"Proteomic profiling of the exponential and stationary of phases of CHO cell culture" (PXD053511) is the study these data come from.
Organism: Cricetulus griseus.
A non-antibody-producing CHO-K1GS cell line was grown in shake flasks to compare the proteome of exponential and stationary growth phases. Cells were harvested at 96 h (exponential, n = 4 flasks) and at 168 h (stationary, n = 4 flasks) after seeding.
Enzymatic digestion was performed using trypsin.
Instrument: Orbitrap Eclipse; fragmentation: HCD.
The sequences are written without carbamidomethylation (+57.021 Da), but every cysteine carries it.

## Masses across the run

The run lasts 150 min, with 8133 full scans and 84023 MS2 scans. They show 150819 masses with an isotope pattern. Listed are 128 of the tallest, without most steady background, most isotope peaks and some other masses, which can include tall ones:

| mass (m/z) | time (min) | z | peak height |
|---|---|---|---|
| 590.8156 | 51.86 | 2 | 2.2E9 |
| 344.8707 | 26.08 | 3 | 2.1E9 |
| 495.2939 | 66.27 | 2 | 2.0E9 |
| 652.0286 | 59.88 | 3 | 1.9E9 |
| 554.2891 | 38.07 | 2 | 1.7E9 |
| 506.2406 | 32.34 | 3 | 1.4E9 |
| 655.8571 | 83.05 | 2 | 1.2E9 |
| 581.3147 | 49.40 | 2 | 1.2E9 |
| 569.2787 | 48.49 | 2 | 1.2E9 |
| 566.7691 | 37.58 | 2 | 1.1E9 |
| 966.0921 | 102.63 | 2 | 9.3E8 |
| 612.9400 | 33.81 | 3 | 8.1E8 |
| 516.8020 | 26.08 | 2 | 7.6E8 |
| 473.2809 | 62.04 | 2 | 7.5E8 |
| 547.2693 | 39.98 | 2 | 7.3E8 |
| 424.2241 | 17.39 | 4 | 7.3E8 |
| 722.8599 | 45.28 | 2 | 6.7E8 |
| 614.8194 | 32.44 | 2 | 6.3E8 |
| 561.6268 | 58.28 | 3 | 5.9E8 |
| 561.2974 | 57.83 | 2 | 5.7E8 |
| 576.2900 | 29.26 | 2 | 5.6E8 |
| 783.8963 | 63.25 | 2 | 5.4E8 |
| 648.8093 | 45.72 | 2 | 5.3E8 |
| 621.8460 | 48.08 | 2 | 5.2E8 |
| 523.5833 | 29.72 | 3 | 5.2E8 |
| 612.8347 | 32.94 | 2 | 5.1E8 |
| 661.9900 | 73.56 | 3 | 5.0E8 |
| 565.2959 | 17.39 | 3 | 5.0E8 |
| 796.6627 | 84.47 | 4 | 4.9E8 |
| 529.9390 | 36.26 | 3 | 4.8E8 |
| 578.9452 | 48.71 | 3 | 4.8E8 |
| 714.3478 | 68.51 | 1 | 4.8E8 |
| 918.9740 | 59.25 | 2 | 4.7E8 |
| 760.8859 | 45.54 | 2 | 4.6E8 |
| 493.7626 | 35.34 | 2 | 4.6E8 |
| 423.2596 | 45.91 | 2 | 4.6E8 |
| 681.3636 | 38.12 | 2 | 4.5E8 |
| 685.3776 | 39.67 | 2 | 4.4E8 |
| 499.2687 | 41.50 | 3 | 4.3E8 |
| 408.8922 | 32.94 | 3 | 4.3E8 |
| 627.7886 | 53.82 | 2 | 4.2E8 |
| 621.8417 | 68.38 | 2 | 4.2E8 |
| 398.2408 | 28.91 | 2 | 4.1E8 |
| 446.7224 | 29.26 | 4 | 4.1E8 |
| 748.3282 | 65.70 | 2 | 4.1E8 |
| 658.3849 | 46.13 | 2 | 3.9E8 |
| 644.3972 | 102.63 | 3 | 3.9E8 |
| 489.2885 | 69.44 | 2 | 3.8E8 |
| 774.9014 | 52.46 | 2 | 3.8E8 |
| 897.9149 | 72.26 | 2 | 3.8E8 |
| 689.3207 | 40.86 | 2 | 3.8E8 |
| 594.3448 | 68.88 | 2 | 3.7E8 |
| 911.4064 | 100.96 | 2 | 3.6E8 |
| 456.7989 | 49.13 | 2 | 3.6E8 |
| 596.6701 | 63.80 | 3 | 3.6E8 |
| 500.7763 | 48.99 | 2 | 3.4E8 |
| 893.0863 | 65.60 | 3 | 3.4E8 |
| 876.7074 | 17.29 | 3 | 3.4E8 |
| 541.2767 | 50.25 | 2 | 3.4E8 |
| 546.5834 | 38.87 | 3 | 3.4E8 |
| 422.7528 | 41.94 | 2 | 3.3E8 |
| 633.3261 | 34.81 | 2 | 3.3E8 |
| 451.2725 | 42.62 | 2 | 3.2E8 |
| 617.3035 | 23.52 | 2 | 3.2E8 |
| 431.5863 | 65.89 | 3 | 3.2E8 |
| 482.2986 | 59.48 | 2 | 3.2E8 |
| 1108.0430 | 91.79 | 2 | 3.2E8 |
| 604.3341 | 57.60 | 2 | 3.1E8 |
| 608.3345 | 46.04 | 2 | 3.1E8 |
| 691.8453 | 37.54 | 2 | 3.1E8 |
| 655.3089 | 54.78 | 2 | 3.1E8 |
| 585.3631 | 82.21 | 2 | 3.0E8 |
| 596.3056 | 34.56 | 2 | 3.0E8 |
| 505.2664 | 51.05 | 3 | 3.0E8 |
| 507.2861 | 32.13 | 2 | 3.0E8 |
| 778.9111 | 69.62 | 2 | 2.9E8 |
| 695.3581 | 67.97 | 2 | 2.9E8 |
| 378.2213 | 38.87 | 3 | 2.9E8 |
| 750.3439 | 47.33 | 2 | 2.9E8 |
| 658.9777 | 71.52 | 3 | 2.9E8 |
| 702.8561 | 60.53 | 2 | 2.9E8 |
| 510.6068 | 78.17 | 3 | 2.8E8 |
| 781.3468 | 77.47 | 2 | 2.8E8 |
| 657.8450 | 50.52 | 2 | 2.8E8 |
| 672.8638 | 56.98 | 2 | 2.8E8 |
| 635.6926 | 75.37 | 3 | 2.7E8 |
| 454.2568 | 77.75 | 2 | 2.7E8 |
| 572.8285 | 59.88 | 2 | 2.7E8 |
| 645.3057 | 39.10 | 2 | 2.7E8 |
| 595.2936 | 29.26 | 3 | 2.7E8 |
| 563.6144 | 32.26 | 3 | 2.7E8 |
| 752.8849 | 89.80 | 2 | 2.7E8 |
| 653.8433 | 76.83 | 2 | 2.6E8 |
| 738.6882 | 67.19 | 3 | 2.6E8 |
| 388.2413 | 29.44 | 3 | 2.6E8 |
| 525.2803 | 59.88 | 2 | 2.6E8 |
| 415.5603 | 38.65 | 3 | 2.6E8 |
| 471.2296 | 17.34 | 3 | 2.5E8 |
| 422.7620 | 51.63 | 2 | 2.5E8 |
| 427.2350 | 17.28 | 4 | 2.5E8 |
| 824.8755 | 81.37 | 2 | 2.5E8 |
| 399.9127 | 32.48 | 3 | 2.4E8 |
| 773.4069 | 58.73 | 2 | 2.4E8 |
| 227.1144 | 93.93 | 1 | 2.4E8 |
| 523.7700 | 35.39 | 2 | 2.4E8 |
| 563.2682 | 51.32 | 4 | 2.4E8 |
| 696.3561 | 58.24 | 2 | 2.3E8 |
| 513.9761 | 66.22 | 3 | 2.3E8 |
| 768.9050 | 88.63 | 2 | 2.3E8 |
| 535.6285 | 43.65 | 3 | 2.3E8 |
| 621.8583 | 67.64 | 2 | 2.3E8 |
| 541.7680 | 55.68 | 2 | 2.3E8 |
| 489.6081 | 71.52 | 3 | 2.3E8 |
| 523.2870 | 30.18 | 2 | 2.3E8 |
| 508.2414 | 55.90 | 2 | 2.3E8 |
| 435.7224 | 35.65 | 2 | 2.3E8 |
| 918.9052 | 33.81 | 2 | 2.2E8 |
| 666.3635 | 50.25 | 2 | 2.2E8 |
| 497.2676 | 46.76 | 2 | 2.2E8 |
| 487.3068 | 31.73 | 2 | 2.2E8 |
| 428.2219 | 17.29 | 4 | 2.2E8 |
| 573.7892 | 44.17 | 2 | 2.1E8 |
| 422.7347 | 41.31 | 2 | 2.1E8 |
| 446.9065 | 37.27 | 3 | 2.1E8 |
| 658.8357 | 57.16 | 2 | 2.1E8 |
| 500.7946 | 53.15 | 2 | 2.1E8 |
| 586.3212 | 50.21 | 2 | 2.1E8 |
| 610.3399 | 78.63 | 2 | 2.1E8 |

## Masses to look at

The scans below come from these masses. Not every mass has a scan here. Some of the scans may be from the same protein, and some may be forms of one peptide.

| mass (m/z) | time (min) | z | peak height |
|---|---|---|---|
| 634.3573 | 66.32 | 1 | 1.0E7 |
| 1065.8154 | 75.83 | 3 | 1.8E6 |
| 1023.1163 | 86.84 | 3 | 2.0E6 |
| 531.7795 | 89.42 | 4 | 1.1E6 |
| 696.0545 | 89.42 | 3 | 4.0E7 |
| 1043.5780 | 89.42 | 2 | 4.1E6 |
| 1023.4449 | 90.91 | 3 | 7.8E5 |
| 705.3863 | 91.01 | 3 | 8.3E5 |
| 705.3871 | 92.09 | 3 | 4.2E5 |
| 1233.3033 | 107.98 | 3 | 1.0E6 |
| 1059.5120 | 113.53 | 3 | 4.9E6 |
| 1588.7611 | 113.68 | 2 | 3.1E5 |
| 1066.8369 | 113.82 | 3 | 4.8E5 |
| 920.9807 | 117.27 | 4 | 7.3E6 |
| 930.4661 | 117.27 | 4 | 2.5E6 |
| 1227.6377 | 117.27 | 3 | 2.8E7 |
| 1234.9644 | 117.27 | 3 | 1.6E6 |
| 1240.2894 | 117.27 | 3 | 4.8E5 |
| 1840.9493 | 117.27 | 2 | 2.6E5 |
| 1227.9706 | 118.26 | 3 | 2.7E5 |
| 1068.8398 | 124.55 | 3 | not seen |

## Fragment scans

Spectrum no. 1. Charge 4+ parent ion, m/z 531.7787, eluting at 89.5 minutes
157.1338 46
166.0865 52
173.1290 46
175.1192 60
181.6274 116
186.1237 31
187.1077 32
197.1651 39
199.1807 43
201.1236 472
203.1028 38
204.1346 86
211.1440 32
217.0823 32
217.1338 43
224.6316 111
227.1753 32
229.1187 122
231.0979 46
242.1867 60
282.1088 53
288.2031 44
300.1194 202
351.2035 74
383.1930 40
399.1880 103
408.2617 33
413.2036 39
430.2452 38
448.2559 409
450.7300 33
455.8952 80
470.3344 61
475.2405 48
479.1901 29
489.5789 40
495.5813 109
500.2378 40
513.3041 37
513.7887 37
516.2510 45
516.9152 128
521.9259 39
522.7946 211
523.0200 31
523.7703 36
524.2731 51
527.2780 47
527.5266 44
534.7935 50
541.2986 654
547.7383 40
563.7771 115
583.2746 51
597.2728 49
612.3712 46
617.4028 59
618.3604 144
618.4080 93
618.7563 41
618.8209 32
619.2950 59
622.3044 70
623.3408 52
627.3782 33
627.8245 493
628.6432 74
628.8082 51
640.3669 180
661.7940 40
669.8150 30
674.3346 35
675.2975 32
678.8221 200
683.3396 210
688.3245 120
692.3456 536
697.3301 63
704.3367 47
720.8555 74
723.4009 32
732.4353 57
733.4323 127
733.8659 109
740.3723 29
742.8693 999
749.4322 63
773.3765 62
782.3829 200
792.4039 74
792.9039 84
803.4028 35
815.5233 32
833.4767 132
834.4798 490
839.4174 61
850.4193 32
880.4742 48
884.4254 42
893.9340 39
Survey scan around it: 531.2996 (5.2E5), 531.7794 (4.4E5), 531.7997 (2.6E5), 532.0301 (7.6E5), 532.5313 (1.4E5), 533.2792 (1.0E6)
Call: KLPSDVTEGEVISLGLPFGK, carrying a calcium ion in place of two protons (+37.947 Da) at an undetermined site (prob. 0.90)
Ions assigned: VT-CO internal at 173.1290, y2-H2O at 186.1237, y2-NH3 at 187.1077, VT internal at 201.1236, TE-CO internal at 203.1028, y2 at 204.1346, LP internal at 211.1440, y4++ at 224.6316, TE internal at 231.0979, b2 at 242.1867, PSD-H2O internal at 282.1088, PSD internal at 300.1194, y3 at 351.2035, PSDV internal at 399.1880, b4-H2O at 408.2617, LPSD internal at 413.2036, y4-H2O at 430.2452, y4 at 448.2559, PSDVT internal at 500.2378, a5 at 513.3041, b5-NH3 at 524.2731, p-H2O++++ at 527.2780, p-NH3++++ at 527.5266, b5 at 541.2986, b10++ at 547.7383, b11++ at 597.2728, a6 at 612.3712, y6 at 618.3604, y12-H2O++ at 618.8209, b6-NH3 at 623.3408, y12++ at 627.8245, b6 at 640.3669, y13-H2O++ at 683.3396, b13-H2O++ at 688.3245, y13++ at 692.3456, b13++ at 697.3301, b7-H2O at 723.4009, y14-H2O++ at 733.8659, y14++ at 742.8693, b15-H2O++ at 773.3765, b15++ at 782.3829, y15++ at 792.4039, y15++ 13C at 792.9039, y17-H2O++ at 884.4254

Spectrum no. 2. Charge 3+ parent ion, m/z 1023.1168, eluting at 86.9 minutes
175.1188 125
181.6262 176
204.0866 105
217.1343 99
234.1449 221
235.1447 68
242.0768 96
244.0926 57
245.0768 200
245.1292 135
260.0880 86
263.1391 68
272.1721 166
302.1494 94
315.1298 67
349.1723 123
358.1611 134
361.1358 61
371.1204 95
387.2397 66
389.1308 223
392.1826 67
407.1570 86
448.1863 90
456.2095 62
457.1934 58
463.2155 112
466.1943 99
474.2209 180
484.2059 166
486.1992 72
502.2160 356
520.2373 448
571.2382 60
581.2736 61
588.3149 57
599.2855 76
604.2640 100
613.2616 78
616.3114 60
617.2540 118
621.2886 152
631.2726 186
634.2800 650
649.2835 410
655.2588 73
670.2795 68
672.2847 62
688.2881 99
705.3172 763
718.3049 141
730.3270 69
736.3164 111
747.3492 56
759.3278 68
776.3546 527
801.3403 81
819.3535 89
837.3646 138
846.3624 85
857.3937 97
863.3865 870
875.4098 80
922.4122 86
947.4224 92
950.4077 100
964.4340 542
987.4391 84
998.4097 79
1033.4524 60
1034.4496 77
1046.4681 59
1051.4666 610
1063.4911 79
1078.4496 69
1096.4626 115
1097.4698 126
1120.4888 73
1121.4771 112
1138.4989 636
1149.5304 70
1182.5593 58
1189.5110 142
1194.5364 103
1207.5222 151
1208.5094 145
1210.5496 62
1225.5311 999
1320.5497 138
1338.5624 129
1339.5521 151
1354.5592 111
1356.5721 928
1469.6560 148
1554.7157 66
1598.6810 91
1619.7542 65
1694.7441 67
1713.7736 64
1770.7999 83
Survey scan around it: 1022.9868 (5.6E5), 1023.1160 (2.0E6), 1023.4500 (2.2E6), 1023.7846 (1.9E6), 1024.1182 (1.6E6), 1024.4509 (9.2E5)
Call: GSDELFSTCVSNGPFIMSSSTSAANGNDSK (prob. 0.99)
Ions assigned: PF-CO internal at 217.1343, y2 at 234.1449, b3-H2O at 242.0768, DE internal at 245.0768, PF internal at 245.1292, b3 at 260.0880, GPF internal at 302.1494, y3 at 349.1723, DEL internal at 358.1611, a4 at 361.1358, b4-H2O at 371.1204, b4 at 389.1308, STCV internal at 448.1863, y4 at 463.2155, a5 at 474.2209, b5-H2O at 484.2059, b5 at 502.2160, y5 at 520.2373, y13-H2O++ at 604.2640, y6-NH3 at 617.2540, a6 at 621.2886, b6-H2O at 631.2726, y6 at 634.2800, b6 at 649.2835, y14-NH3++ at 670.2795, y7-NH3 at 688.2881, y7 at 705.3172, b7-H2O at 718.3049, b7 at 736.3164, y8-NH3 at 759.3278, y8 at 776.3546, b8-H2O at 819.3535, b8 at 837.3646, y9-NH3 at 846.3624, y17++ at 857.3937, y9 at 863.3865, y10 at 964.4340, y11-H2O at 1033.4524, y11-NH3 at 1034.4496, y11 at 1051.4666, b10-H2O at 1078.4496, b10 at 1096.4626, b10 13C at 1097.4698, y12-H2O at 1120.4888, y12-NH3 at 1121.4771, y12 at 1138.4989, y13-H2O at 1207.5222, y13-NH3 at 1208.5094, y13 at 1225.5311, y14-H2O at 1338.5624, y14-NH3 at 1339.5521, b13 at 1354.5592, y14 at 1356.5721, y15 at 1469.6560, b15 at 1598.6810, b16-NH3 at 1694.7441, y17 at 1713.7736, y18 at 1770.7999

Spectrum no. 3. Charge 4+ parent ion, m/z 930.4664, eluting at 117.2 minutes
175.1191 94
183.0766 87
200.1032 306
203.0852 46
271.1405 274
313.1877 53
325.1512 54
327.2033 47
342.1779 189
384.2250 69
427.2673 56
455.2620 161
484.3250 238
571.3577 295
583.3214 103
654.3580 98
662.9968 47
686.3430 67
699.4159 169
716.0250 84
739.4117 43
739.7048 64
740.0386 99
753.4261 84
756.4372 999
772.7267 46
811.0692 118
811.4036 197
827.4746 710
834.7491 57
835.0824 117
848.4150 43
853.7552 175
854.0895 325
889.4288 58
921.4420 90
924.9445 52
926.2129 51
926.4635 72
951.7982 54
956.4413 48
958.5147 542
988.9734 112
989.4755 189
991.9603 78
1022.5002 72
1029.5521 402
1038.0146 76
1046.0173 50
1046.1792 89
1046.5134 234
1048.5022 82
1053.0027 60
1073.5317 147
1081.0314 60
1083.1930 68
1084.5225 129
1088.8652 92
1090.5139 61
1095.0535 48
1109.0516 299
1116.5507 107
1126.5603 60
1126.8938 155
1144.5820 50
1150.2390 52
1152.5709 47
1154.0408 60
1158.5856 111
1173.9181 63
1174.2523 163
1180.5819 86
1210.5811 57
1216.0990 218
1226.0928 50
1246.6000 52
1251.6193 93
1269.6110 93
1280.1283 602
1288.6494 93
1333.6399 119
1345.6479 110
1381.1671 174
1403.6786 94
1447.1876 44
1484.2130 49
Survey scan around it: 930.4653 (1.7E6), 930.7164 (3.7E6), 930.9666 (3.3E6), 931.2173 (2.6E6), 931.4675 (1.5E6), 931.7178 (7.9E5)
Call: AQAALQAVNSVQSGNLALAASAAAVDAGMAMAGQSPVLR with a calcium ion in place of two protons (+37.947 Da) (unlocalised) (prob. 0.90)
Ions assigned: y1 at 175.1191, b2-NH3 at 183.0766, b2 at 200.1032, MA internal at 203.0852, b3 at 271.1405, ALQ internal at 313.1877, b4-NH3 at 325.1512, ALAA internal at 327.2033, b4 at 342.1779, QAAL internal at 384.2250, a5 at 427.2673, b5 at 455.2620, y4 at 484.3250, y5 at 571.3577, b6 at 583.3214, b7 at 654.3580, y6 at 699.4159, y7-NH3 at 739.4117, b8 at 753.4261, y7 at 756.4372, y8 at 827.4746, p-NH3++++ at 926.2129, p-NH3++++ 13C at 926.4635, y20++ at 956.4413, y9 at 958.5147, y21++ at 991.9603, y10 at 1029.5521, y22++ at 1048.5022, y26++ at 1226.0928, y27++ at 1269.6110, y13 at 1288.6494, y28++ at 1333.6399

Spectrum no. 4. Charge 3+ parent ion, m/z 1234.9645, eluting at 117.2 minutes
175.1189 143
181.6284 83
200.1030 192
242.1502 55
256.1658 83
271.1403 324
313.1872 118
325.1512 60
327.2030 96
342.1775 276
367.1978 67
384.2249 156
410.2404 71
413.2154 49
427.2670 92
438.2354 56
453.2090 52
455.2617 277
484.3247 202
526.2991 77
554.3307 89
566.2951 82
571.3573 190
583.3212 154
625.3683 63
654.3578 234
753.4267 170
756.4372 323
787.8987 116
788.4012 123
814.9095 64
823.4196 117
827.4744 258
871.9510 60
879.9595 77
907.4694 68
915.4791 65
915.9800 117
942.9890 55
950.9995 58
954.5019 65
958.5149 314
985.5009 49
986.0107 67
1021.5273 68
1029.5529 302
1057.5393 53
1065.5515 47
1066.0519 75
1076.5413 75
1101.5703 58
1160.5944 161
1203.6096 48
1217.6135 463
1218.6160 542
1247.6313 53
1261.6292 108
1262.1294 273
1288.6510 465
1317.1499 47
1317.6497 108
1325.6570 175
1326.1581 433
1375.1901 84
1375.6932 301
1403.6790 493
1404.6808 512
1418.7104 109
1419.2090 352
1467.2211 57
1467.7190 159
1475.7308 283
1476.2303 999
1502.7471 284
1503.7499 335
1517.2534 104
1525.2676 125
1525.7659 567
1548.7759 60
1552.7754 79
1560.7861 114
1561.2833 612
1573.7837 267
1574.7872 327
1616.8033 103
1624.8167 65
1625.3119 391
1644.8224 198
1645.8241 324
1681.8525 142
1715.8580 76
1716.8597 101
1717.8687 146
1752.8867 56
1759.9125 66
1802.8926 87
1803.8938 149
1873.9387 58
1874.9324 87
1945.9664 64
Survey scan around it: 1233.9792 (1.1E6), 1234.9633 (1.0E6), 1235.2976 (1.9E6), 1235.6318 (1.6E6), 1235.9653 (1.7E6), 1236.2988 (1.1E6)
Call: no reliable match

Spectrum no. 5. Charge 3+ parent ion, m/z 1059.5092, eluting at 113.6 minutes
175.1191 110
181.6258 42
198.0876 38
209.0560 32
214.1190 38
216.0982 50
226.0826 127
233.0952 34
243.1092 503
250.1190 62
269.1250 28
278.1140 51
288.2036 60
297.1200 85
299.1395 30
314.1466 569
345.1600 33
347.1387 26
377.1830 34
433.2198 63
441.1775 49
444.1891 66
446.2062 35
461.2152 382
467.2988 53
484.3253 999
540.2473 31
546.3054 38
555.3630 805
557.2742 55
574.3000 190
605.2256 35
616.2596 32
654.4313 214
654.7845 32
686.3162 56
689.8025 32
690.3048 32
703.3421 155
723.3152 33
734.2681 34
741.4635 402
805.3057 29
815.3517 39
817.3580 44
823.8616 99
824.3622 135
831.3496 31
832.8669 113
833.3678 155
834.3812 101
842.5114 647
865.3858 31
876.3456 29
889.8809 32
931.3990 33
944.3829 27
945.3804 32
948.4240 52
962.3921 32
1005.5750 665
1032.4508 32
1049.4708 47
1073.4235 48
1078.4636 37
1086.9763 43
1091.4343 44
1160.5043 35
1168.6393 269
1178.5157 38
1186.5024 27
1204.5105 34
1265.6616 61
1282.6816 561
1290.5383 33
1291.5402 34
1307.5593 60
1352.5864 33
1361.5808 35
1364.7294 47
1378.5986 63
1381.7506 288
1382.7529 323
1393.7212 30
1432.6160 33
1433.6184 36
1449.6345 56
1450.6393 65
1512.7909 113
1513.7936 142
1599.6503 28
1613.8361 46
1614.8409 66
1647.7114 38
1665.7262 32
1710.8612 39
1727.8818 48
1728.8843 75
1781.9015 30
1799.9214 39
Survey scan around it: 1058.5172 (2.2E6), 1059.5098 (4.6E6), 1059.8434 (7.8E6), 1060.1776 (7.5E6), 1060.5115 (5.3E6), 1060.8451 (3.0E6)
Call: NQAFIEMNTEEAANTMVNYYTSVAPVLR (prob. 0.99)
Ions assigned: y1 at 175.1191, NT-H2O internal at 198.0876, VN internal at 214.1190, NT internal at 216.0982, b2-NH3 at 226.0826, TM internal at 233.0952, b2 at 243.1092, NY-CO internal at 250.1190, NY internal at 278.1140, y2 at 288.2036, b3-NH3 at 297.1200, b3 at 314.1466, MVN internal at 345.1600, MNT internal at 347.1387, VNY internal at 377.1830, a4 at 433.2198, NYY internal at 441.1775, b4-NH3 at 444.1891, NTMV internal at 446.2062, b4 at 461.2152, y4-NH3 at 467.2988, y4 at 484.3253, VNYY internal at 540.2473, a5 at 546.3054, y5 at 555.3630, b5-NH3 at 557.2742, b5 at 574.3000, y6 at 654.4313, b6-NH3 at 686.3162, b6 at 703.3421, y7 at 741.4635, b7-NH3 at 817.3580, b7 at 834.3812, y8 at 842.5114, b8-NH3 at 931.3990, b8 at 948.4240, y9 at 1005.5750, b9-NH3 at 1032.4508, b9 at 1049.4708, b10-H2O at 1160.5043, y10 at 1168.6393, b10 at 1178.5157, y11-NH3 at 1265.6616, y11 at 1282.6816, b11-NH3 at 1290.5383, b11-NH3 13C at 1291.5402, b11 at 1307.5593, b12-NH3 at 1361.5808, y12-NH3 at 1364.7294, b12 at 1378.5986, y12 at 1381.7506, y12 13C at 1382.7529, b13-NH3 at 1432.6160, b13-NH3 13C at 1433.6184, b13 at 1449.6345, b13 13C at 1450.6393, y13 at 1512.7909, y13 13C at 1513.7936, y14 at 1613.8361, y14 13C at 1614.8409, b15-NH3 at 1647.7114, y15-NH3 at 1710.8612, y15 at 1727.8818, y15 13C at 1728.8843, y16-NH3 at 1781.9015

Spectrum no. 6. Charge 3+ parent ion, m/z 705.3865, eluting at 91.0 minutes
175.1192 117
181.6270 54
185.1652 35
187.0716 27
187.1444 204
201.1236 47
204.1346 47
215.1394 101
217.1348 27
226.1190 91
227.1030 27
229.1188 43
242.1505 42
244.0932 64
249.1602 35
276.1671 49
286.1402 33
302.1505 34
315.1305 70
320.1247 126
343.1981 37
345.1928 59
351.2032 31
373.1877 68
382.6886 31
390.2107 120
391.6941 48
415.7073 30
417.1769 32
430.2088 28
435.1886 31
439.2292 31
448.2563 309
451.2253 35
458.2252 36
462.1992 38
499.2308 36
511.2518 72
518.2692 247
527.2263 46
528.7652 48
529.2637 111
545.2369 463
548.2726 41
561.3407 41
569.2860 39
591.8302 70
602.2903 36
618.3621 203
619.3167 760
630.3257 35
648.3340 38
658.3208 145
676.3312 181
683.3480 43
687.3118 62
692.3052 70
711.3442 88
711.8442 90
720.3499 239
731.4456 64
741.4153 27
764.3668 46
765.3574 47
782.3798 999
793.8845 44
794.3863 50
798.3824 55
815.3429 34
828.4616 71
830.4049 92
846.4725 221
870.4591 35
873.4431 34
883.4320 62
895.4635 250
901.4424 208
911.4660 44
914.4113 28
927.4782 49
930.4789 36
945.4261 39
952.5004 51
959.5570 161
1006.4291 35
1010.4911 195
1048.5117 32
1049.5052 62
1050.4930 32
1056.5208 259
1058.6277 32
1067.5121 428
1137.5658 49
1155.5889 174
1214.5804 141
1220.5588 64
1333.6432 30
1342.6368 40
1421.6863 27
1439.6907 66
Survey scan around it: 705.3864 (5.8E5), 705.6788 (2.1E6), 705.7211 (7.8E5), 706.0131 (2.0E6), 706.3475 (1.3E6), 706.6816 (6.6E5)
Against scan 1, the neutral mass is about 9.95 Da lighter. Shared peaks include scan 1's y2, y3, y4 and y6.
Call: KLPSDVTEGEVIS(fo)LGLPFGK (prob. 0.90)
Ions assigned: y2 at 204.1346, y3 at 351.2032, y4 at 448.2563, b10++ at 528.7652, y5 at 561.3407, y6 at 618.3621, b13-H2O++ at 683.3480, y7 at 731.4456, b7 at 741.4153, y8-H2O at 828.4616, y8 at 846.4725, b8 at 870.4591, b9 at 927.4782, y9 at 959.5570, b10 at 1056.5208, y10 at 1058.6277, b11 at 1155.5889

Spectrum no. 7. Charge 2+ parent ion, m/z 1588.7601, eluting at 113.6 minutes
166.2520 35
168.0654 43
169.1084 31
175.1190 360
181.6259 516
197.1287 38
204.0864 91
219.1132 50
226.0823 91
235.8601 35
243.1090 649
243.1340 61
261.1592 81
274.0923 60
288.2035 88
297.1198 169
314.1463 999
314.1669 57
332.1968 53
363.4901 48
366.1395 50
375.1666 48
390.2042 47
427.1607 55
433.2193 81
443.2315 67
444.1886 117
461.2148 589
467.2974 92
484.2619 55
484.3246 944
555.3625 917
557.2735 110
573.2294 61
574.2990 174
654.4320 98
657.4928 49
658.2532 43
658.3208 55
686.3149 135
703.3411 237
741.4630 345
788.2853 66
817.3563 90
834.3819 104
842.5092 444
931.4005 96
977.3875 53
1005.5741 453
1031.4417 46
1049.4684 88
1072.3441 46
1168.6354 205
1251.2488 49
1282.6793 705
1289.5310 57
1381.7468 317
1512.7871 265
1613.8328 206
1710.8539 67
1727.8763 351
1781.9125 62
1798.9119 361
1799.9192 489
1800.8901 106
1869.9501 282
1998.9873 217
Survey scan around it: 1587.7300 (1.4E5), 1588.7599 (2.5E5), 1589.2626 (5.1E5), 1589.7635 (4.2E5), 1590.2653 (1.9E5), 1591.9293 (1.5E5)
Same neutral mass as scan 5, at another charge and at about the same time. Shared peaks include that scan's y8, y9, y10, y11, y12, y13, y14 and y15.
Call: NQAFIEMNTEEAANTMVNYYTSVAPVLR (prob. 0.99)
Ions assigned: y1 at 175.1190, PV internal at 197.1287, AF internal at 219.1132, b2-NH3 at 226.0823, b2 at 243.1090, IE internal at 243.1340, FI internal at 261.1592, y2 at 288.2035, b3-NH3 at 297.1198, b3 at 314.1463, AFI internal at 332.1968, FIE internal at 390.2042, a4 at 433.2193, b4-NH3 at 444.1886, b4 at 461.2148, y4-NH3 at 467.2974, y4 at 484.3246, y5 at 555.3625, b5-NH3 at 557.2735, b5 at 574.2990, y6 at 654.4320, b6-NH3 at 686.3149, b6 at 703.3411, y7 at 741.4630, b7-NH3 at 817.3563, b7 at 834.3819, y8 at 842.5092, b8-NH3 at 931.4005, y9 at 1005.5741, b9 at 1049.4684, y10 at 1168.6354, y11 at 1282.6793, y12 at 1381.7468, y13 at 1512.7871, y14 at 1613.8328, y15-NH3 at 1710.8539, y15 at 1727.8763, y16 at 1798.9119, y16 13C at 1799.9192, y17 at 1869.9501, y18 at 1998.9873

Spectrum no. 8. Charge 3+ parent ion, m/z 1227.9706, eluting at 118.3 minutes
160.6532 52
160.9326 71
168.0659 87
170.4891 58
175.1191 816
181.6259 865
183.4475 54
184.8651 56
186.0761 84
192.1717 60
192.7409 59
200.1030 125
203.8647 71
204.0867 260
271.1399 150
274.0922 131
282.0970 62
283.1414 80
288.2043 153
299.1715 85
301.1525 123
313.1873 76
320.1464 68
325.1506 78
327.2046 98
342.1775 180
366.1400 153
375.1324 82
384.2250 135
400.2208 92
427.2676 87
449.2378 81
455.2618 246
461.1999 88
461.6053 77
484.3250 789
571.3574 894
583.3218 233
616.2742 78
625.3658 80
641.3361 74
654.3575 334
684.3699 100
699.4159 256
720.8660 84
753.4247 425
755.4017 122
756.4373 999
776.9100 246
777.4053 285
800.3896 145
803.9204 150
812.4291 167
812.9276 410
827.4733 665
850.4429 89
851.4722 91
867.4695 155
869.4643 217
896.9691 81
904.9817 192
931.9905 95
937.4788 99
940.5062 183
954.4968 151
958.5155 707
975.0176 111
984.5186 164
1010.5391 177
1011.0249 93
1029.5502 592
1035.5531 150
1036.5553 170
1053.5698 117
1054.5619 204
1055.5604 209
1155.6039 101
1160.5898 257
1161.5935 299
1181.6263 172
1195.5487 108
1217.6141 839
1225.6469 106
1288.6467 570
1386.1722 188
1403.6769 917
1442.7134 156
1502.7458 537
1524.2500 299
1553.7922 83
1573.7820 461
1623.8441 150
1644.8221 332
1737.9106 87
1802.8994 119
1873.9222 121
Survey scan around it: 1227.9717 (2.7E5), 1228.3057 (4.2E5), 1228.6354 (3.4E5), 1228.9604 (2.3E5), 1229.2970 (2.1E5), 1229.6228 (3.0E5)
Call: AQAALQAVNSVQSGNLALAASAAAVDAGMAMAGQSPVLR selected as M+1 (prob. 0.90)
Ions assigned: y1 at 175.1191, b2 at 200.1030, b3 at 271.1399, VNS-H2O internal at 283.1414, y2 at 288.2043, QAV internal at 299.1715, VNS internal at 301.1525, ALQ internal at 313.1873, b4-NH3 at 325.1506, ALAA internal at 327.2046, b4 at 342.1775, DAGM internal at 375.1324, QAAL internal at 384.2250, VNSV internal at 400.2208, a5 at 427.2676, b5 at 455.2618, y4 at 484.3250, y5 at 571.3574, b6 at 583.3218, b7 at 654.3575, y6 at 699.4159, b8 at 753.4247, y7 at 756.4373, y8 at 827.4733, b9-NH3 at 850.4429, b9 at 867.4695, y9-H2O at 940.5062, b10 at 954.4968, y9 at 958.5155, y10 at 1029.5502, b11-H2O at 1035.5531, b11-H2O 13C at 1036.5553, b11 at 1053.5698, y11 at 1160.5898, y11 13C at 1161.5935, b12 at 1181.6263, y12 at 1217.6141, y13 at 1288.6467, y14 at 1403.6769, y15 at 1502.7458, y16 at 1573.7820, b17 at 1623.8441, y17 at 1644.8221, y19 at 1802.8994, y20 at 1873.9222

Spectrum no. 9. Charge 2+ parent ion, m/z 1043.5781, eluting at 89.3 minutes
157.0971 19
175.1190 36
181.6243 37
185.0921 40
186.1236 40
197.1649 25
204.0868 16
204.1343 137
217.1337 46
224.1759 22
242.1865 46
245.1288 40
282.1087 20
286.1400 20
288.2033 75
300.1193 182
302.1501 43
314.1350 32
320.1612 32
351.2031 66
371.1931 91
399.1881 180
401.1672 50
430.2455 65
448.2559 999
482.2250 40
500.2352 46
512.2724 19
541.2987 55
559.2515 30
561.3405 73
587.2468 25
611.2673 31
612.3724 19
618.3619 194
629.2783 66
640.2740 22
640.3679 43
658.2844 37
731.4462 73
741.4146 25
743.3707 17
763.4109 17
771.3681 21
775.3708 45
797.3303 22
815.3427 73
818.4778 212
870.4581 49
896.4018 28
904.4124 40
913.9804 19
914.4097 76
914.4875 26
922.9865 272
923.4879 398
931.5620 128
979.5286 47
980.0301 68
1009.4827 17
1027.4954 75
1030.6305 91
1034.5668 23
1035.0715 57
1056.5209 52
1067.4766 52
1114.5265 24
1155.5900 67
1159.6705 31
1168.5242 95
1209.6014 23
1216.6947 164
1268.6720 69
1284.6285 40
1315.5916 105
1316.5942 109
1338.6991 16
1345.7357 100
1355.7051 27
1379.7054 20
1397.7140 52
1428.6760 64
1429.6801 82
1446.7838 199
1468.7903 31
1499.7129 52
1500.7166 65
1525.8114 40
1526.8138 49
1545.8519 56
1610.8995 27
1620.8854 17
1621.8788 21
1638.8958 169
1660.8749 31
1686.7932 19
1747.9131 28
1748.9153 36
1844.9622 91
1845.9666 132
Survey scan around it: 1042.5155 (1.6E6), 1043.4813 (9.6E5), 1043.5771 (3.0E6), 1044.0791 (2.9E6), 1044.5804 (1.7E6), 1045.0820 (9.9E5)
Compared with scan 6, the neutral mass is about 28.00 Da lighter. The peaks in common include that scan's b10, b11, y2, y3, y4, y5, y6 and y7. Shifted by that mass: that scan's y8 to 818.4778, y9 to 931.5620, y10 to 1030.6305.
Call: KLPSDVTEGEVISLGLPFGK (prob. 0.99)
Ions assigned: y2-H2O at 186.1236, y2 at 204.1343, PF-CO internal at 217.1337, b2-H2O at 224.1759, b2 at 242.1865, PF internal at 245.1288, PSD-H2O internal at 282.1087, PSD internal at 300.1193, PFG internal at 302.1501, y3 at 351.2031, PSDV internal at 399.1881, y4-H2O at 430.2455, y4 at 448.2559, PSDVT internal at 500.2352, b5 at 541.2987, y5 at 561.3405, a6 at 612.3724, y6 at 618.3619, PSDVTE internal at 629.2783, b6 at 640.3679, y7 at 731.4462, b7 at 741.4146, b15++ at 763.4109, y8 at 818.4778, b8 at 870.4581, y18-H2O++ at 913.9804, y18-H2O++ 13C at 914.4875, y18++ at 922.9865, y18++ 13C at 923.4879, y9 at 931.5620, y19++ at 979.5286, y19++ 13C at 980.0301, y10 at 1030.6305, p-H2O++ at 1034.5668, p-NH3++ at 1035.0715, b10 at 1056.5209, b11 at 1155.5900, y11 at 1159.6705, y12 at 1216.6947, b12 at 1268.6720, y13 at 1345.7357, b13 at 1355.7051, y14 at 1446.7838, b14 at 1468.7903, b15 at 1525.8114, b15 13C at 1526.8138, y15 at 1545.8519, a16 at 1610.8995, b16-H2O at 1620.8854, b16-NH3 at 1621.8788, b16 at 1638.8958, y16 at 1660.8749, y17 at 1747.9131, y17 13C at 1748.9153, y18 at 1844.9622, y18 13C at 1845.9666
Likely co-fragmented peptide: SPTDWALFTYEGNSNDIR (2+), giving y1 at 175.1190, b2 at 185.0921, b3 at 286.1400, y2 at 288.2033, b4 at 401.1672, b5 at 587.2468, b6 at 658.2844, b7 at 771.3681, y7 at 775.3708, y8 at 904.4124, y9 at 1067.4766, y10 at 1168.5242, y11 at 1315.5916, y12 at 1428.6760, y13 at 1499.7129

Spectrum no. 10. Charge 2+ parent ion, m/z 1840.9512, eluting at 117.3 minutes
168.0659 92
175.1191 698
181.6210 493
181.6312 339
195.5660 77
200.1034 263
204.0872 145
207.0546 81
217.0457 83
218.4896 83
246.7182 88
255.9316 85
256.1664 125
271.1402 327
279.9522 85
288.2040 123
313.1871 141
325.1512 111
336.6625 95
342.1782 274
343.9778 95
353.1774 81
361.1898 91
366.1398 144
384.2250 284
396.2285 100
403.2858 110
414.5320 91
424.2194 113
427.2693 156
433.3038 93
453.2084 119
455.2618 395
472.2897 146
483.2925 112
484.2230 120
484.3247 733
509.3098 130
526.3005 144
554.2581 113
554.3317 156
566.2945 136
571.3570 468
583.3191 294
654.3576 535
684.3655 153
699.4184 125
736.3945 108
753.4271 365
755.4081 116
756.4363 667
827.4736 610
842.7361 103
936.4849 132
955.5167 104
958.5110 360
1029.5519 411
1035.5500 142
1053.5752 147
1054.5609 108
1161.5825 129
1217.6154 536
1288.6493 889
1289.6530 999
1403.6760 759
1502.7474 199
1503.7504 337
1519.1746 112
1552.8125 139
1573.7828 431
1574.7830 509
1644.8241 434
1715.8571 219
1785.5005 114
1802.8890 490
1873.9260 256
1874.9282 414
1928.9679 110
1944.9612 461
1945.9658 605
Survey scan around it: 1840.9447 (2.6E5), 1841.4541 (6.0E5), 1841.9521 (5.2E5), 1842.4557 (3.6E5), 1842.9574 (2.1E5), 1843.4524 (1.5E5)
Compared with scan 3, this peptide measures about 37.95 Da lighter. The peaks in common include that scan's y4, y5, y6, y7, y8, y9, y10 and y13.
Call: AQAALQAVNSVQSGNLALAASAAAVDAGMAMAGQSPVLR (prob. 0.99)
Ions assigned: y1 at 175.1191, b2 at 200.1034, AAL internal at 256.1664, b3 at 271.1402, y2 at 288.2040, ALQ internal at 313.1871, b4-NH3 at 325.1512, b4 at 342.1782, QAAL internal at 384.2250, a5 at 427.2693, b5 at 455.2618, y4 at 484.3247, y5-NH3 at 554.3317, b6-NH3 at 566.2945, y5 at 571.3570, b6 at 583.3191, b7 at 654.3576, y6 at 699.4184, b8-NH3 at 736.3945, b8 at 753.4271, y7 at 756.4363, y8 at 827.4736, b10-H2O at 936.4849, y9 at 958.5110, y10 at 1029.5519, b11-H2O at 1035.5500, b11 at 1053.5752, y12 at 1217.6154, y13 at 1288.6493, y13 13C at 1289.6530, y14 at 1403.6760, y15 at 1502.7474, y15 13C at 1503.7504, b16 at 1552.8125, y16 at 1573.7828, y16 13C at 1574.7830, y17 at 1644.8241, y18 at 1715.8571, y19 at 1802.8890, y20 at 1873.9260, y20 13C at 1874.9282, y21 at 1944.9612, y21 13C at 1945.9658

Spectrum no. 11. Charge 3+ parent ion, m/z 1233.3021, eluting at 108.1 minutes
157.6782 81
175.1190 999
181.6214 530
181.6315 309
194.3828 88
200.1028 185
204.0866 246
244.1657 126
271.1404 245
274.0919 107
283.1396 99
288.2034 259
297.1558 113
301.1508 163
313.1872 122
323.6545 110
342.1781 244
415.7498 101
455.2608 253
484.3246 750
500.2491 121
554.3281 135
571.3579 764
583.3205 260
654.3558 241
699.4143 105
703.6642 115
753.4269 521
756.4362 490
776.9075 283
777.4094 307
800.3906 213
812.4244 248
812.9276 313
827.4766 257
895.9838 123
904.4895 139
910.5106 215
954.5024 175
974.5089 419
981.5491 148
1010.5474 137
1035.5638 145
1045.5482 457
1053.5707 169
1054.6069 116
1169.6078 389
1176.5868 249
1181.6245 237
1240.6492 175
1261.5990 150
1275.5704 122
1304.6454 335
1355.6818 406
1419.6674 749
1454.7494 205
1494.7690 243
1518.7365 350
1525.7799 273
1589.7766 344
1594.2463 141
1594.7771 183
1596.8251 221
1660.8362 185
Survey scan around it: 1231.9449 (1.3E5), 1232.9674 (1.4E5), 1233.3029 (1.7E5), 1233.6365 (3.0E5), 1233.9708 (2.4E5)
Call: AQAALQAVNSVQSGNLALAASAAAVDAGMAM(ox)AGQSPVLR selected as M+1 (prob. 0.90)
Ions assigned: y1 at 175.1190, b2 at 200.1028, b3 at 271.1404, VNS-H2O internal at 283.1396, y2 at 288.2034, VNS internal at 301.1508, ALQ internal at 313.1872, b4 at 342.1781, b5 at 455.2608, y4 at 484.3246, y5-NH3 at 554.3281, y5 at 571.3579, b6 at 583.3205, b7 at 654.3558, y6 at 699.4143, b8 at 753.4269, y7 at 756.4362, y8 at 827.4766, y9-CH4SO at 910.5106, b10 at 954.5024, y9 at 974.5089, y10-CH4SO at 981.5491, b11-H2O at 1035.5638, y10 at 1045.5482, b11 at 1053.5707, y12-CH4SO at 1169.6078, y11 at 1176.5868, b12 at 1181.6245, y13-CH4SO at 1240.6492, y13 at 1304.6454, y14-CH4SO at 1355.6818, y14 at 1419.6674, y15-CH4SO at 1454.7494, y15 at 1518.7365, y16-CH4SO at 1525.7799, y16 at 1589.7766, y17-CH4SO at 1596.8251

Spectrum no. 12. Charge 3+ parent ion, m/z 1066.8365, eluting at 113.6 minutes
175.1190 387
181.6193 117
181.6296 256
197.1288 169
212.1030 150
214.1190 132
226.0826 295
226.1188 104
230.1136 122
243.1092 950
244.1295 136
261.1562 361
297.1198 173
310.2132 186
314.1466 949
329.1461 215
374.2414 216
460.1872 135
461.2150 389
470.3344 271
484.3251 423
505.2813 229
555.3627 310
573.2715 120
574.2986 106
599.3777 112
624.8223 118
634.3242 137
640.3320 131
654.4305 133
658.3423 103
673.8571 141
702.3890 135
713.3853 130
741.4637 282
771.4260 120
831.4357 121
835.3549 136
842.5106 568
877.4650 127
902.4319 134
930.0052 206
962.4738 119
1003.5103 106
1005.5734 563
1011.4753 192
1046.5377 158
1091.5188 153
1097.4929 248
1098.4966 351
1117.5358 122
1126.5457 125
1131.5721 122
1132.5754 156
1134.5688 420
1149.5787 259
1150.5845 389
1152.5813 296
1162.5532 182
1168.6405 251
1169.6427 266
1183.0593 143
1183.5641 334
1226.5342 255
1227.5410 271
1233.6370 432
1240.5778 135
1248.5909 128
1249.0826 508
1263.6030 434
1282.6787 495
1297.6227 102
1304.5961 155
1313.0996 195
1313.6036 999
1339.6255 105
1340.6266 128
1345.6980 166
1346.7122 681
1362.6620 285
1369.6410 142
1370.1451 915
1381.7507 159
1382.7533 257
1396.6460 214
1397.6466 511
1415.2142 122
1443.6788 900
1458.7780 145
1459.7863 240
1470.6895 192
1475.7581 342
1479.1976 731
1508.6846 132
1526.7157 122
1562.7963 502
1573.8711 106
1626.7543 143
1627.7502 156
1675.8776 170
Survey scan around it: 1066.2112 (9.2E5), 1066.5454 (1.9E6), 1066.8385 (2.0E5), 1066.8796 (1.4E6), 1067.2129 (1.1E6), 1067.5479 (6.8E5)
Relative to scan 5, this peptide measures about 21.98 Da heavier. Recurring here: scan 5's y5, y6, y7, y8, y9, y10, y11 and y12.
Call: NQAFIEMNTEEAANTMVNYYTSVAPVLR, carrying a sodium ion in place of a proton (+21.982 Da) at an undetermined site (prob. 0.90)
Ions assigned: y1 at 175.1190, b2-NH3 at 226.0826, b2 at 243.1092, b3-NH3 at 297.1198, PVL internal at 310.2132, b3 at 314.1466, b4 at 461.2150, y4 at 484.3251, y5 at 555.3627, b5 at 574.2986, y6 at 654.4305, y7 at 741.4637, y8 at 842.5106, y9 at 1005.5734, y20-NH3++ at 1117.5358, y10 at 1168.6405, y10 13C at 1169.6427, y21++ at 1183.0593, y21++ 13C at 1183.5641, y22++ at 1248.5909, y11 at 1282.6787, y23-NH3++ at 1304.5961, y23++ at 1313.0996, y24++ at 1369.6410, y12 at 1381.7507, y12 13C at 1382.7533

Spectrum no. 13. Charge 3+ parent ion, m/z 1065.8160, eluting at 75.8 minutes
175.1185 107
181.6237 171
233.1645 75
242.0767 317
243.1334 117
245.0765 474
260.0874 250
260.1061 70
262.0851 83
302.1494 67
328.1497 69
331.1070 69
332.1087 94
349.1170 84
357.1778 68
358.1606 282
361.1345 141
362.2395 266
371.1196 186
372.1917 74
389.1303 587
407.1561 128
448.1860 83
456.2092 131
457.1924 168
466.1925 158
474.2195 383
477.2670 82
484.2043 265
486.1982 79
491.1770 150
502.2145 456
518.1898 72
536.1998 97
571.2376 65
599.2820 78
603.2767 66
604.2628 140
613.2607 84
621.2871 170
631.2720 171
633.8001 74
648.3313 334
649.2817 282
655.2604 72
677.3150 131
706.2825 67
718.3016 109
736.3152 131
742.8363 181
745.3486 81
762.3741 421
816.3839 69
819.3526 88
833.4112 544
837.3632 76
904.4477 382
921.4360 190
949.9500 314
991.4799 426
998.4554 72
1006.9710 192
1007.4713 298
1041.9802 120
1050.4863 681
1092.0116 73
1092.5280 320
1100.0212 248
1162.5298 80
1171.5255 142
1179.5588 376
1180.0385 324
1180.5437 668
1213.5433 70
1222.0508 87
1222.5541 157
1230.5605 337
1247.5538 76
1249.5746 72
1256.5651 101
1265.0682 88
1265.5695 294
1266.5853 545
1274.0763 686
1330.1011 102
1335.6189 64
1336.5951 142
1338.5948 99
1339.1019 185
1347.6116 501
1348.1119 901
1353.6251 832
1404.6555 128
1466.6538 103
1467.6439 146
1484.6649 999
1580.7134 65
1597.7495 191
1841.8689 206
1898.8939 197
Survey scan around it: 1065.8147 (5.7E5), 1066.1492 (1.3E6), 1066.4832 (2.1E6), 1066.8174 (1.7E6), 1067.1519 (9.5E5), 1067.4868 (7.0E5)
Relative to scan 2, the neutral mass is about 128.10 Da heavier. Recurring here: scan 2's b3, b4, b5, b6, b7 and b8. Moved by the same mass: that scan's y2 to 362.2395 (y3 here), y3 to 477.2670 (y4 here), y5 to 648.3313 (y6 here), y6 to 762.3741 (y7 here), y7 to 833.4112 (y8 here).
Call: GSDELFSTCVSNGPFIMSSSTSAANGNDSKK (prob. 0.99)
Ions assigned: y3++ at 181.6237, b3-H2O at 242.0767, EL internal at 243.1334, DE internal at 245.0765, b3 at 260.0874, CV internal at 260.1061, TC internal at 262.0851, GPF internal at 302.1494, STC-H2O internal at 331.1070, SDE internal at 332.1087, STC internal at 349.1170, DEL internal at 358.1606, a4 at 361.1345, y3 at 362.2395, b4-H2O at 371.1196, b4 at 389.1303, STCV internal at 448.1860, a5 at 474.2195, y4 at 477.2670, b5-H2O at 484.2043, b5 at 502.2145, a6 at 621.2871, b6-H2O at 631.2720, y13++ at 633.8001, y6 at 648.3313, b6 at 649.2817, y14++ at 677.3150, b7-H2O at 718.3016, b7 at 736.3152, y15++ at 742.8363, y7-NH3 at 745.3486, y7 at 762.3741, y8-NH3 at 816.3839, b8-H2O at 819.3526, y8 at 833.4112, b8 at 837.3632, y9 at 904.4477, y18++ at 921.4360, y19++ at 949.9500, y10 at 991.4799, y20-NH3++ at 998.4554, y20++ at 1006.9710, y20++ 13C at 1007.4713, y21-NH3++ at 1041.9802, y21++ at 1050.4863, y11 at 1092.5280, y22++ at 1100.0212, y12-NH3 at 1162.5298, y23-NH3++ at 1171.5255, y12 at 1179.5588, y23++ at 1180.0385, y23++ 13C at 1180.5437, y24-NH3++ at 1222.0508, y24-NH3++ 13C at 1222.5541, y24++ at 1230.5605, y13-NH3 at 1249.5746, y25-H2O++ at 1265.0682, y25-NH3++ at 1265.5695, y13 at 1266.5853, y25++ at 1274.0763, y14-H2O at 1335.6189, y14-NH3 at 1336.5951, y26-H2O++ at 1338.5948, y26-NH3++ at 1339.1019, y26++ at 1347.6116, y26++ 13C at 1348.1119, y14 at 1353.6251, y15-H2O at 1466.6538, y15-NH3 at 1467.6439, y15 at 1484.6649, y16-NH3 at 1580.7134, y16 at 1597.7495, y18 at 1841.8689, y19 at 1898.8939

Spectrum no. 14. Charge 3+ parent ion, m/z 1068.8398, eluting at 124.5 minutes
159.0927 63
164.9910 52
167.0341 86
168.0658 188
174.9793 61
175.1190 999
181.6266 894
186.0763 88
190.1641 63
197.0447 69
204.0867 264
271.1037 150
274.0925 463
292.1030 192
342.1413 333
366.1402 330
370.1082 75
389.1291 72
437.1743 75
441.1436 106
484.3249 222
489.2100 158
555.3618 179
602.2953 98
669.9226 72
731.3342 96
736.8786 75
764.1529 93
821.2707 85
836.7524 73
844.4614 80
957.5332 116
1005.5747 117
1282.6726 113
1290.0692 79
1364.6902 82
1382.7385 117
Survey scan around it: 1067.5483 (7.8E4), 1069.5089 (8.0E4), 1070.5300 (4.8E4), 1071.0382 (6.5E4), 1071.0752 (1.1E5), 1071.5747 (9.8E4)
Call: (fo)-NQAFIEMNTEEAANTMVNYYTSVAPVLR (prob. 0.40)
Ions assigned: y1 at 175.1190, b2 at 271.1037, b3 at 342.1413, y4 at 484.3249, b4 at 489.2100, y5 at 555.3618, b5 at 602.2953, b6 at 731.3342, y9 at 1005.5747, y11 at 1282.6726

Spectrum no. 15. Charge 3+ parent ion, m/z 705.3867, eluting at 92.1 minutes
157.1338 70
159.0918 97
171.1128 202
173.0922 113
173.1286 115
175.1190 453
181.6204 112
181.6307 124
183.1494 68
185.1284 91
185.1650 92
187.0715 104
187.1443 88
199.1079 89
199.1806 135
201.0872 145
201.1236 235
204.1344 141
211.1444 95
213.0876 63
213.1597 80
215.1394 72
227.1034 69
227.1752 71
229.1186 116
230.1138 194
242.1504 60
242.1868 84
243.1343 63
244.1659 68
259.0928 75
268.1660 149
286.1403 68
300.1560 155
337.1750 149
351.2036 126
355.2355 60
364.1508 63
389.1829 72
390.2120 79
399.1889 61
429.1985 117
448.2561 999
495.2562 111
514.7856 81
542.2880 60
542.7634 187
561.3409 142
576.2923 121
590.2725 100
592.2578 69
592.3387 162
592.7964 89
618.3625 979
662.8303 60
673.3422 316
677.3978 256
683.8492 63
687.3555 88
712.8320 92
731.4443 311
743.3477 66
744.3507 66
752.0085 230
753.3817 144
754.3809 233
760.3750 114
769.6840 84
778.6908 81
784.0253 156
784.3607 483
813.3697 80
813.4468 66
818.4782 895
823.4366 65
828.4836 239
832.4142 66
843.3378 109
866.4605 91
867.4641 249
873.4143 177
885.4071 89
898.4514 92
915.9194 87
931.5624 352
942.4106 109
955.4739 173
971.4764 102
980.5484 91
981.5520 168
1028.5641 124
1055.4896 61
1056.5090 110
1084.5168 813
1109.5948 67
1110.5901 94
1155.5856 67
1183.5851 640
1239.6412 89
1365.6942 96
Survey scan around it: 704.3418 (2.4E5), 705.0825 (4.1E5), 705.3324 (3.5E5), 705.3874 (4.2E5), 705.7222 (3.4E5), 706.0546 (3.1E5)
The same precursor as scan 6. A modification may sit on another residue here, which would move the fragments between the two sites. The peaks in common include that scan's y2, y3, y4, y5, y6 and y7.
Call: KLPS(fo)DVTEGEVISLGLPFGK (prob. 0.55); else KLPSDVT(fo)EGEVISLGLPFGK (prob. 0.30)
Ions assigned, assuming the first: y2 at 204.1344, b2 at 242.1868, GLP internal at 268.1660, GEV internal at 286.1403, y3 at 351.2036, y4 at 448.2561, b10++ at 542.7634, y5 at 561.3409, y6 at 618.3625, y7 at 731.4443, y8 at 818.4782, b8 at 898.4514, y9 at 931.5624, b9 at 955.4739, b10 at 1084.5168, a11 at 1155.5856, b11 at 1183.5851, b13-H2O at 1365.6942

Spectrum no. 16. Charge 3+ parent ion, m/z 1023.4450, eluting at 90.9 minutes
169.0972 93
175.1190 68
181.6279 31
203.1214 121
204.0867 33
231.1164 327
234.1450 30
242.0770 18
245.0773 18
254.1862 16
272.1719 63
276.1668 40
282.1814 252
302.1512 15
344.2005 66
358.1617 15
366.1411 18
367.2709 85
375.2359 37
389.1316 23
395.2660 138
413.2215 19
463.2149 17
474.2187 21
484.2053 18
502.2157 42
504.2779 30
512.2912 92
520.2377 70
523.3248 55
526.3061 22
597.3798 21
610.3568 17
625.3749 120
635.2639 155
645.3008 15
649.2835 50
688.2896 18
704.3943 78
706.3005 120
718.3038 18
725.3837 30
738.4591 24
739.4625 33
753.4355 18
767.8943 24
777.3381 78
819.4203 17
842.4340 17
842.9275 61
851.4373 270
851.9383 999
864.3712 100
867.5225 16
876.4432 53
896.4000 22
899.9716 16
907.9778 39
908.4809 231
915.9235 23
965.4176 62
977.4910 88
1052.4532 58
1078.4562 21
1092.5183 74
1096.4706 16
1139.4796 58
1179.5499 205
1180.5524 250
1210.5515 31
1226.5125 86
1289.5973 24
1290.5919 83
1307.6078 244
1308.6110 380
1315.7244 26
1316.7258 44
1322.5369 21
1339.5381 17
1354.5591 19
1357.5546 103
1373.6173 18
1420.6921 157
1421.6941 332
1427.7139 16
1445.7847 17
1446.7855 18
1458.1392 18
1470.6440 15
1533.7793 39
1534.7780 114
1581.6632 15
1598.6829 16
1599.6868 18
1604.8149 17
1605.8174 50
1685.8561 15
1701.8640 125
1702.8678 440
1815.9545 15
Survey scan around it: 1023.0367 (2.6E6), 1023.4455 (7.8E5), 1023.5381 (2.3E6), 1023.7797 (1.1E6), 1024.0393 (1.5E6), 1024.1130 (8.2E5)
Compared with scan 2, this peptide measures about 0.98 Da heavier. The peaks in common include that scan's b5, b6, b10, b13, b15, y2, y4 and y5. Shifted by that mass: scan 2's y6 to 635.2639, y7 to 706.3005, y8 to 777.3381, y9 to 864.3712, y10 to 965.4176.
Call: GSDELFSTCVSNGPFIMSSSTSAAN(deam)GNDSK (prob. 0.99)
Ions assigned: y2 at 234.1450, b3-H2O at 242.0770, b4 at 389.1316, y4 at 463.2149, a5 at 474.2187, b5-H2O at 484.2053, b5 at 502.2157, y5 at 520.2377, y6 at 635.2639, b6 at 649.2835, y7-H2O at 688.2896, y7 at 706.3005, b7-H2O at 718.3038, y8 at 777.3381, y9 at 864.3712, y10 at 965.4176, y11 at 1052.4532, b10-H2O at 1078.4562, b10 at 1096.4706, y12 at 1139.4796, y13 at 1226.5125, y14-H2O at 1339.5381, b13 at 1354.5591, y14 at 1357.5546, y15 at 1470.6440, b15-NH3 at 1581.6632, b15 at 1598.6829, y16-H2O at 1599.6868

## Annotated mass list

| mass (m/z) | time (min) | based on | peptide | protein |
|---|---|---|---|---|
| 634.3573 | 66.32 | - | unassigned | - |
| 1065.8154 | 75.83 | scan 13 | GSDELFSTCVSNGPFIMSSSTSAANGNDSKK | Polypyrimidine tract-binding protein 1 (A0A8C2LBW3) |
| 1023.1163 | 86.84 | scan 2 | GSDELFSTCVSNGPFIMSSSTSAANGNDSK | Polypyrimidine tract-binding protein 1 (A0A8C2LBW3) |
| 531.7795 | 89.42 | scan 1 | KLPSDVTEGEVISLGLPFGK with a calcium ion in place of two protons (+37.947 Da); the site is not settled | Polypyrimidine tract-binding protein 1 (A0A8C2LBW3) |
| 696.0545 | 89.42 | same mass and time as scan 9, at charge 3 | KLPSDVTEGEVISLGLPFGK | Polypyrimidine tract-binding protein 1 (A0A8C2LBW3) |
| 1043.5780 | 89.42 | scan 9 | KLPSDVTEGEVISLGLPFGK | Polypyrimidine tract-binding protein 1 (A0A8C2LBW3) |
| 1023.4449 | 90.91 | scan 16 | GSDELFSTCVSNGPFIMSSSTSAAN(deam)GNDSK | Polypyrimidine tract-binding protein 1 (A0A8C2LBW3) |
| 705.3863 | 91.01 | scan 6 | KLPSDVTEGEVIS(fo)LGLPFGK | Polypyrimidine tract-binding protein 1 (A0A8C2LBW3) |
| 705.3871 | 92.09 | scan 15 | KLPS(fo)DVTEGEVISLGLPFGK (site uncertain) | Polypyrimidine tract-binding protein 1 (A0A8C2LBW3) |
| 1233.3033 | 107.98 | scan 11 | AQAALQAVNSVQSGNLALAASAAAVDAGMAM(ox)AGQSPVLR selected as M+1 | Polypyrimidine tract-binding protein 1 (A0A8C2LBW3) |
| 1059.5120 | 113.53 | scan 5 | NQAFIEMNTEEAANTMVNYYTSVAPVLR | Polypyrimidine tract-binding protein 1 (A0A8C2LBW3) |
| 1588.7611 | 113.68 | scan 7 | NQAFIEMNTEEAANTMVNYYTSVAPVLR | Polypyrimidine tract-binding protein 1 (A0A8C2LBW3) |
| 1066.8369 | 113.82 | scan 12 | NQAFIEMNTEEAANTMVNYYTSVAPVLR with a sodium ion in place of a proton (+21.982 Da) (unlocalised) | Polypyrimidine tract-binding protein 1 (A0A8C2LBW3) |
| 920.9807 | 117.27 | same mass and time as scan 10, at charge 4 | AQAALQAVNSVQSGNLALAASAAAVDAGMAMAGQSPVLR | Polypyrimidine tract-binding protein 1 (A0A8C2LBW3) |
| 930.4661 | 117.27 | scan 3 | AQAALQAVNSVQSGNLALAASAAAVDAGMAMAGQSPVLR plus a calcium ion in place of two protons (+37.947 Da), site not determined | Polypyrimidine tract-binding protein 1 (A0A8C2LBW3) |
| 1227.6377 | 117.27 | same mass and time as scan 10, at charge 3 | AQAALQAVNSVQSGNLALAASAAAVDAGMAMAGQSPVLR | Polypyrimidine tract-binding protein 1 (A0A8C2LBW3) |
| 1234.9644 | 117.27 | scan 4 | unassigned | - |
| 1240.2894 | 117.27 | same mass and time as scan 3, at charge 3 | AQAALQAVNSVQSGNLALAASAAAVDAGMAMAGQSPVLR with a calcium ion in place of two protons (+37.947 Da) (unlocalised) | Polypyrimidine tract-binding protein 1 (A0A8C2LBW3) |
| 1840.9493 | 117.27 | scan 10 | AQAALQAVNSVQSGNLALAASAAAVDAGMAMAGQSPVLR | Polypyrimidine tract-binding protein 1 (A0A8C2LBW3) |
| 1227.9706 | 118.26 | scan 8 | AQAALQAVNSVQSGNLALAASAAAVDAGMAMAGQSPVLR selected as M+1 | Polypyrimidine tract-binding protein 1 (A0A8C2LBW3) |
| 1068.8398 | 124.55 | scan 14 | (fo)-NQAFIEMNTEEAANTMVNYYTSVAPVLR (only a guess) | Polypyrimidine tract-binding protein 1 (A0A8C2LBW3), if the peptide is right |

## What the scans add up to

- Scans 1, 2, 3, 5, 6, 7, 8, 9, 10, 11, 12, 13, 15 and 16: 5 peptides of Polypyrimidine tract-binding protein 1 (LOC113838085, A0A8C2LBW3). These scans cover residues 15-45, 64-83, 94-121 and 146-184 of its 555 residues. Scan 14 may belong here too.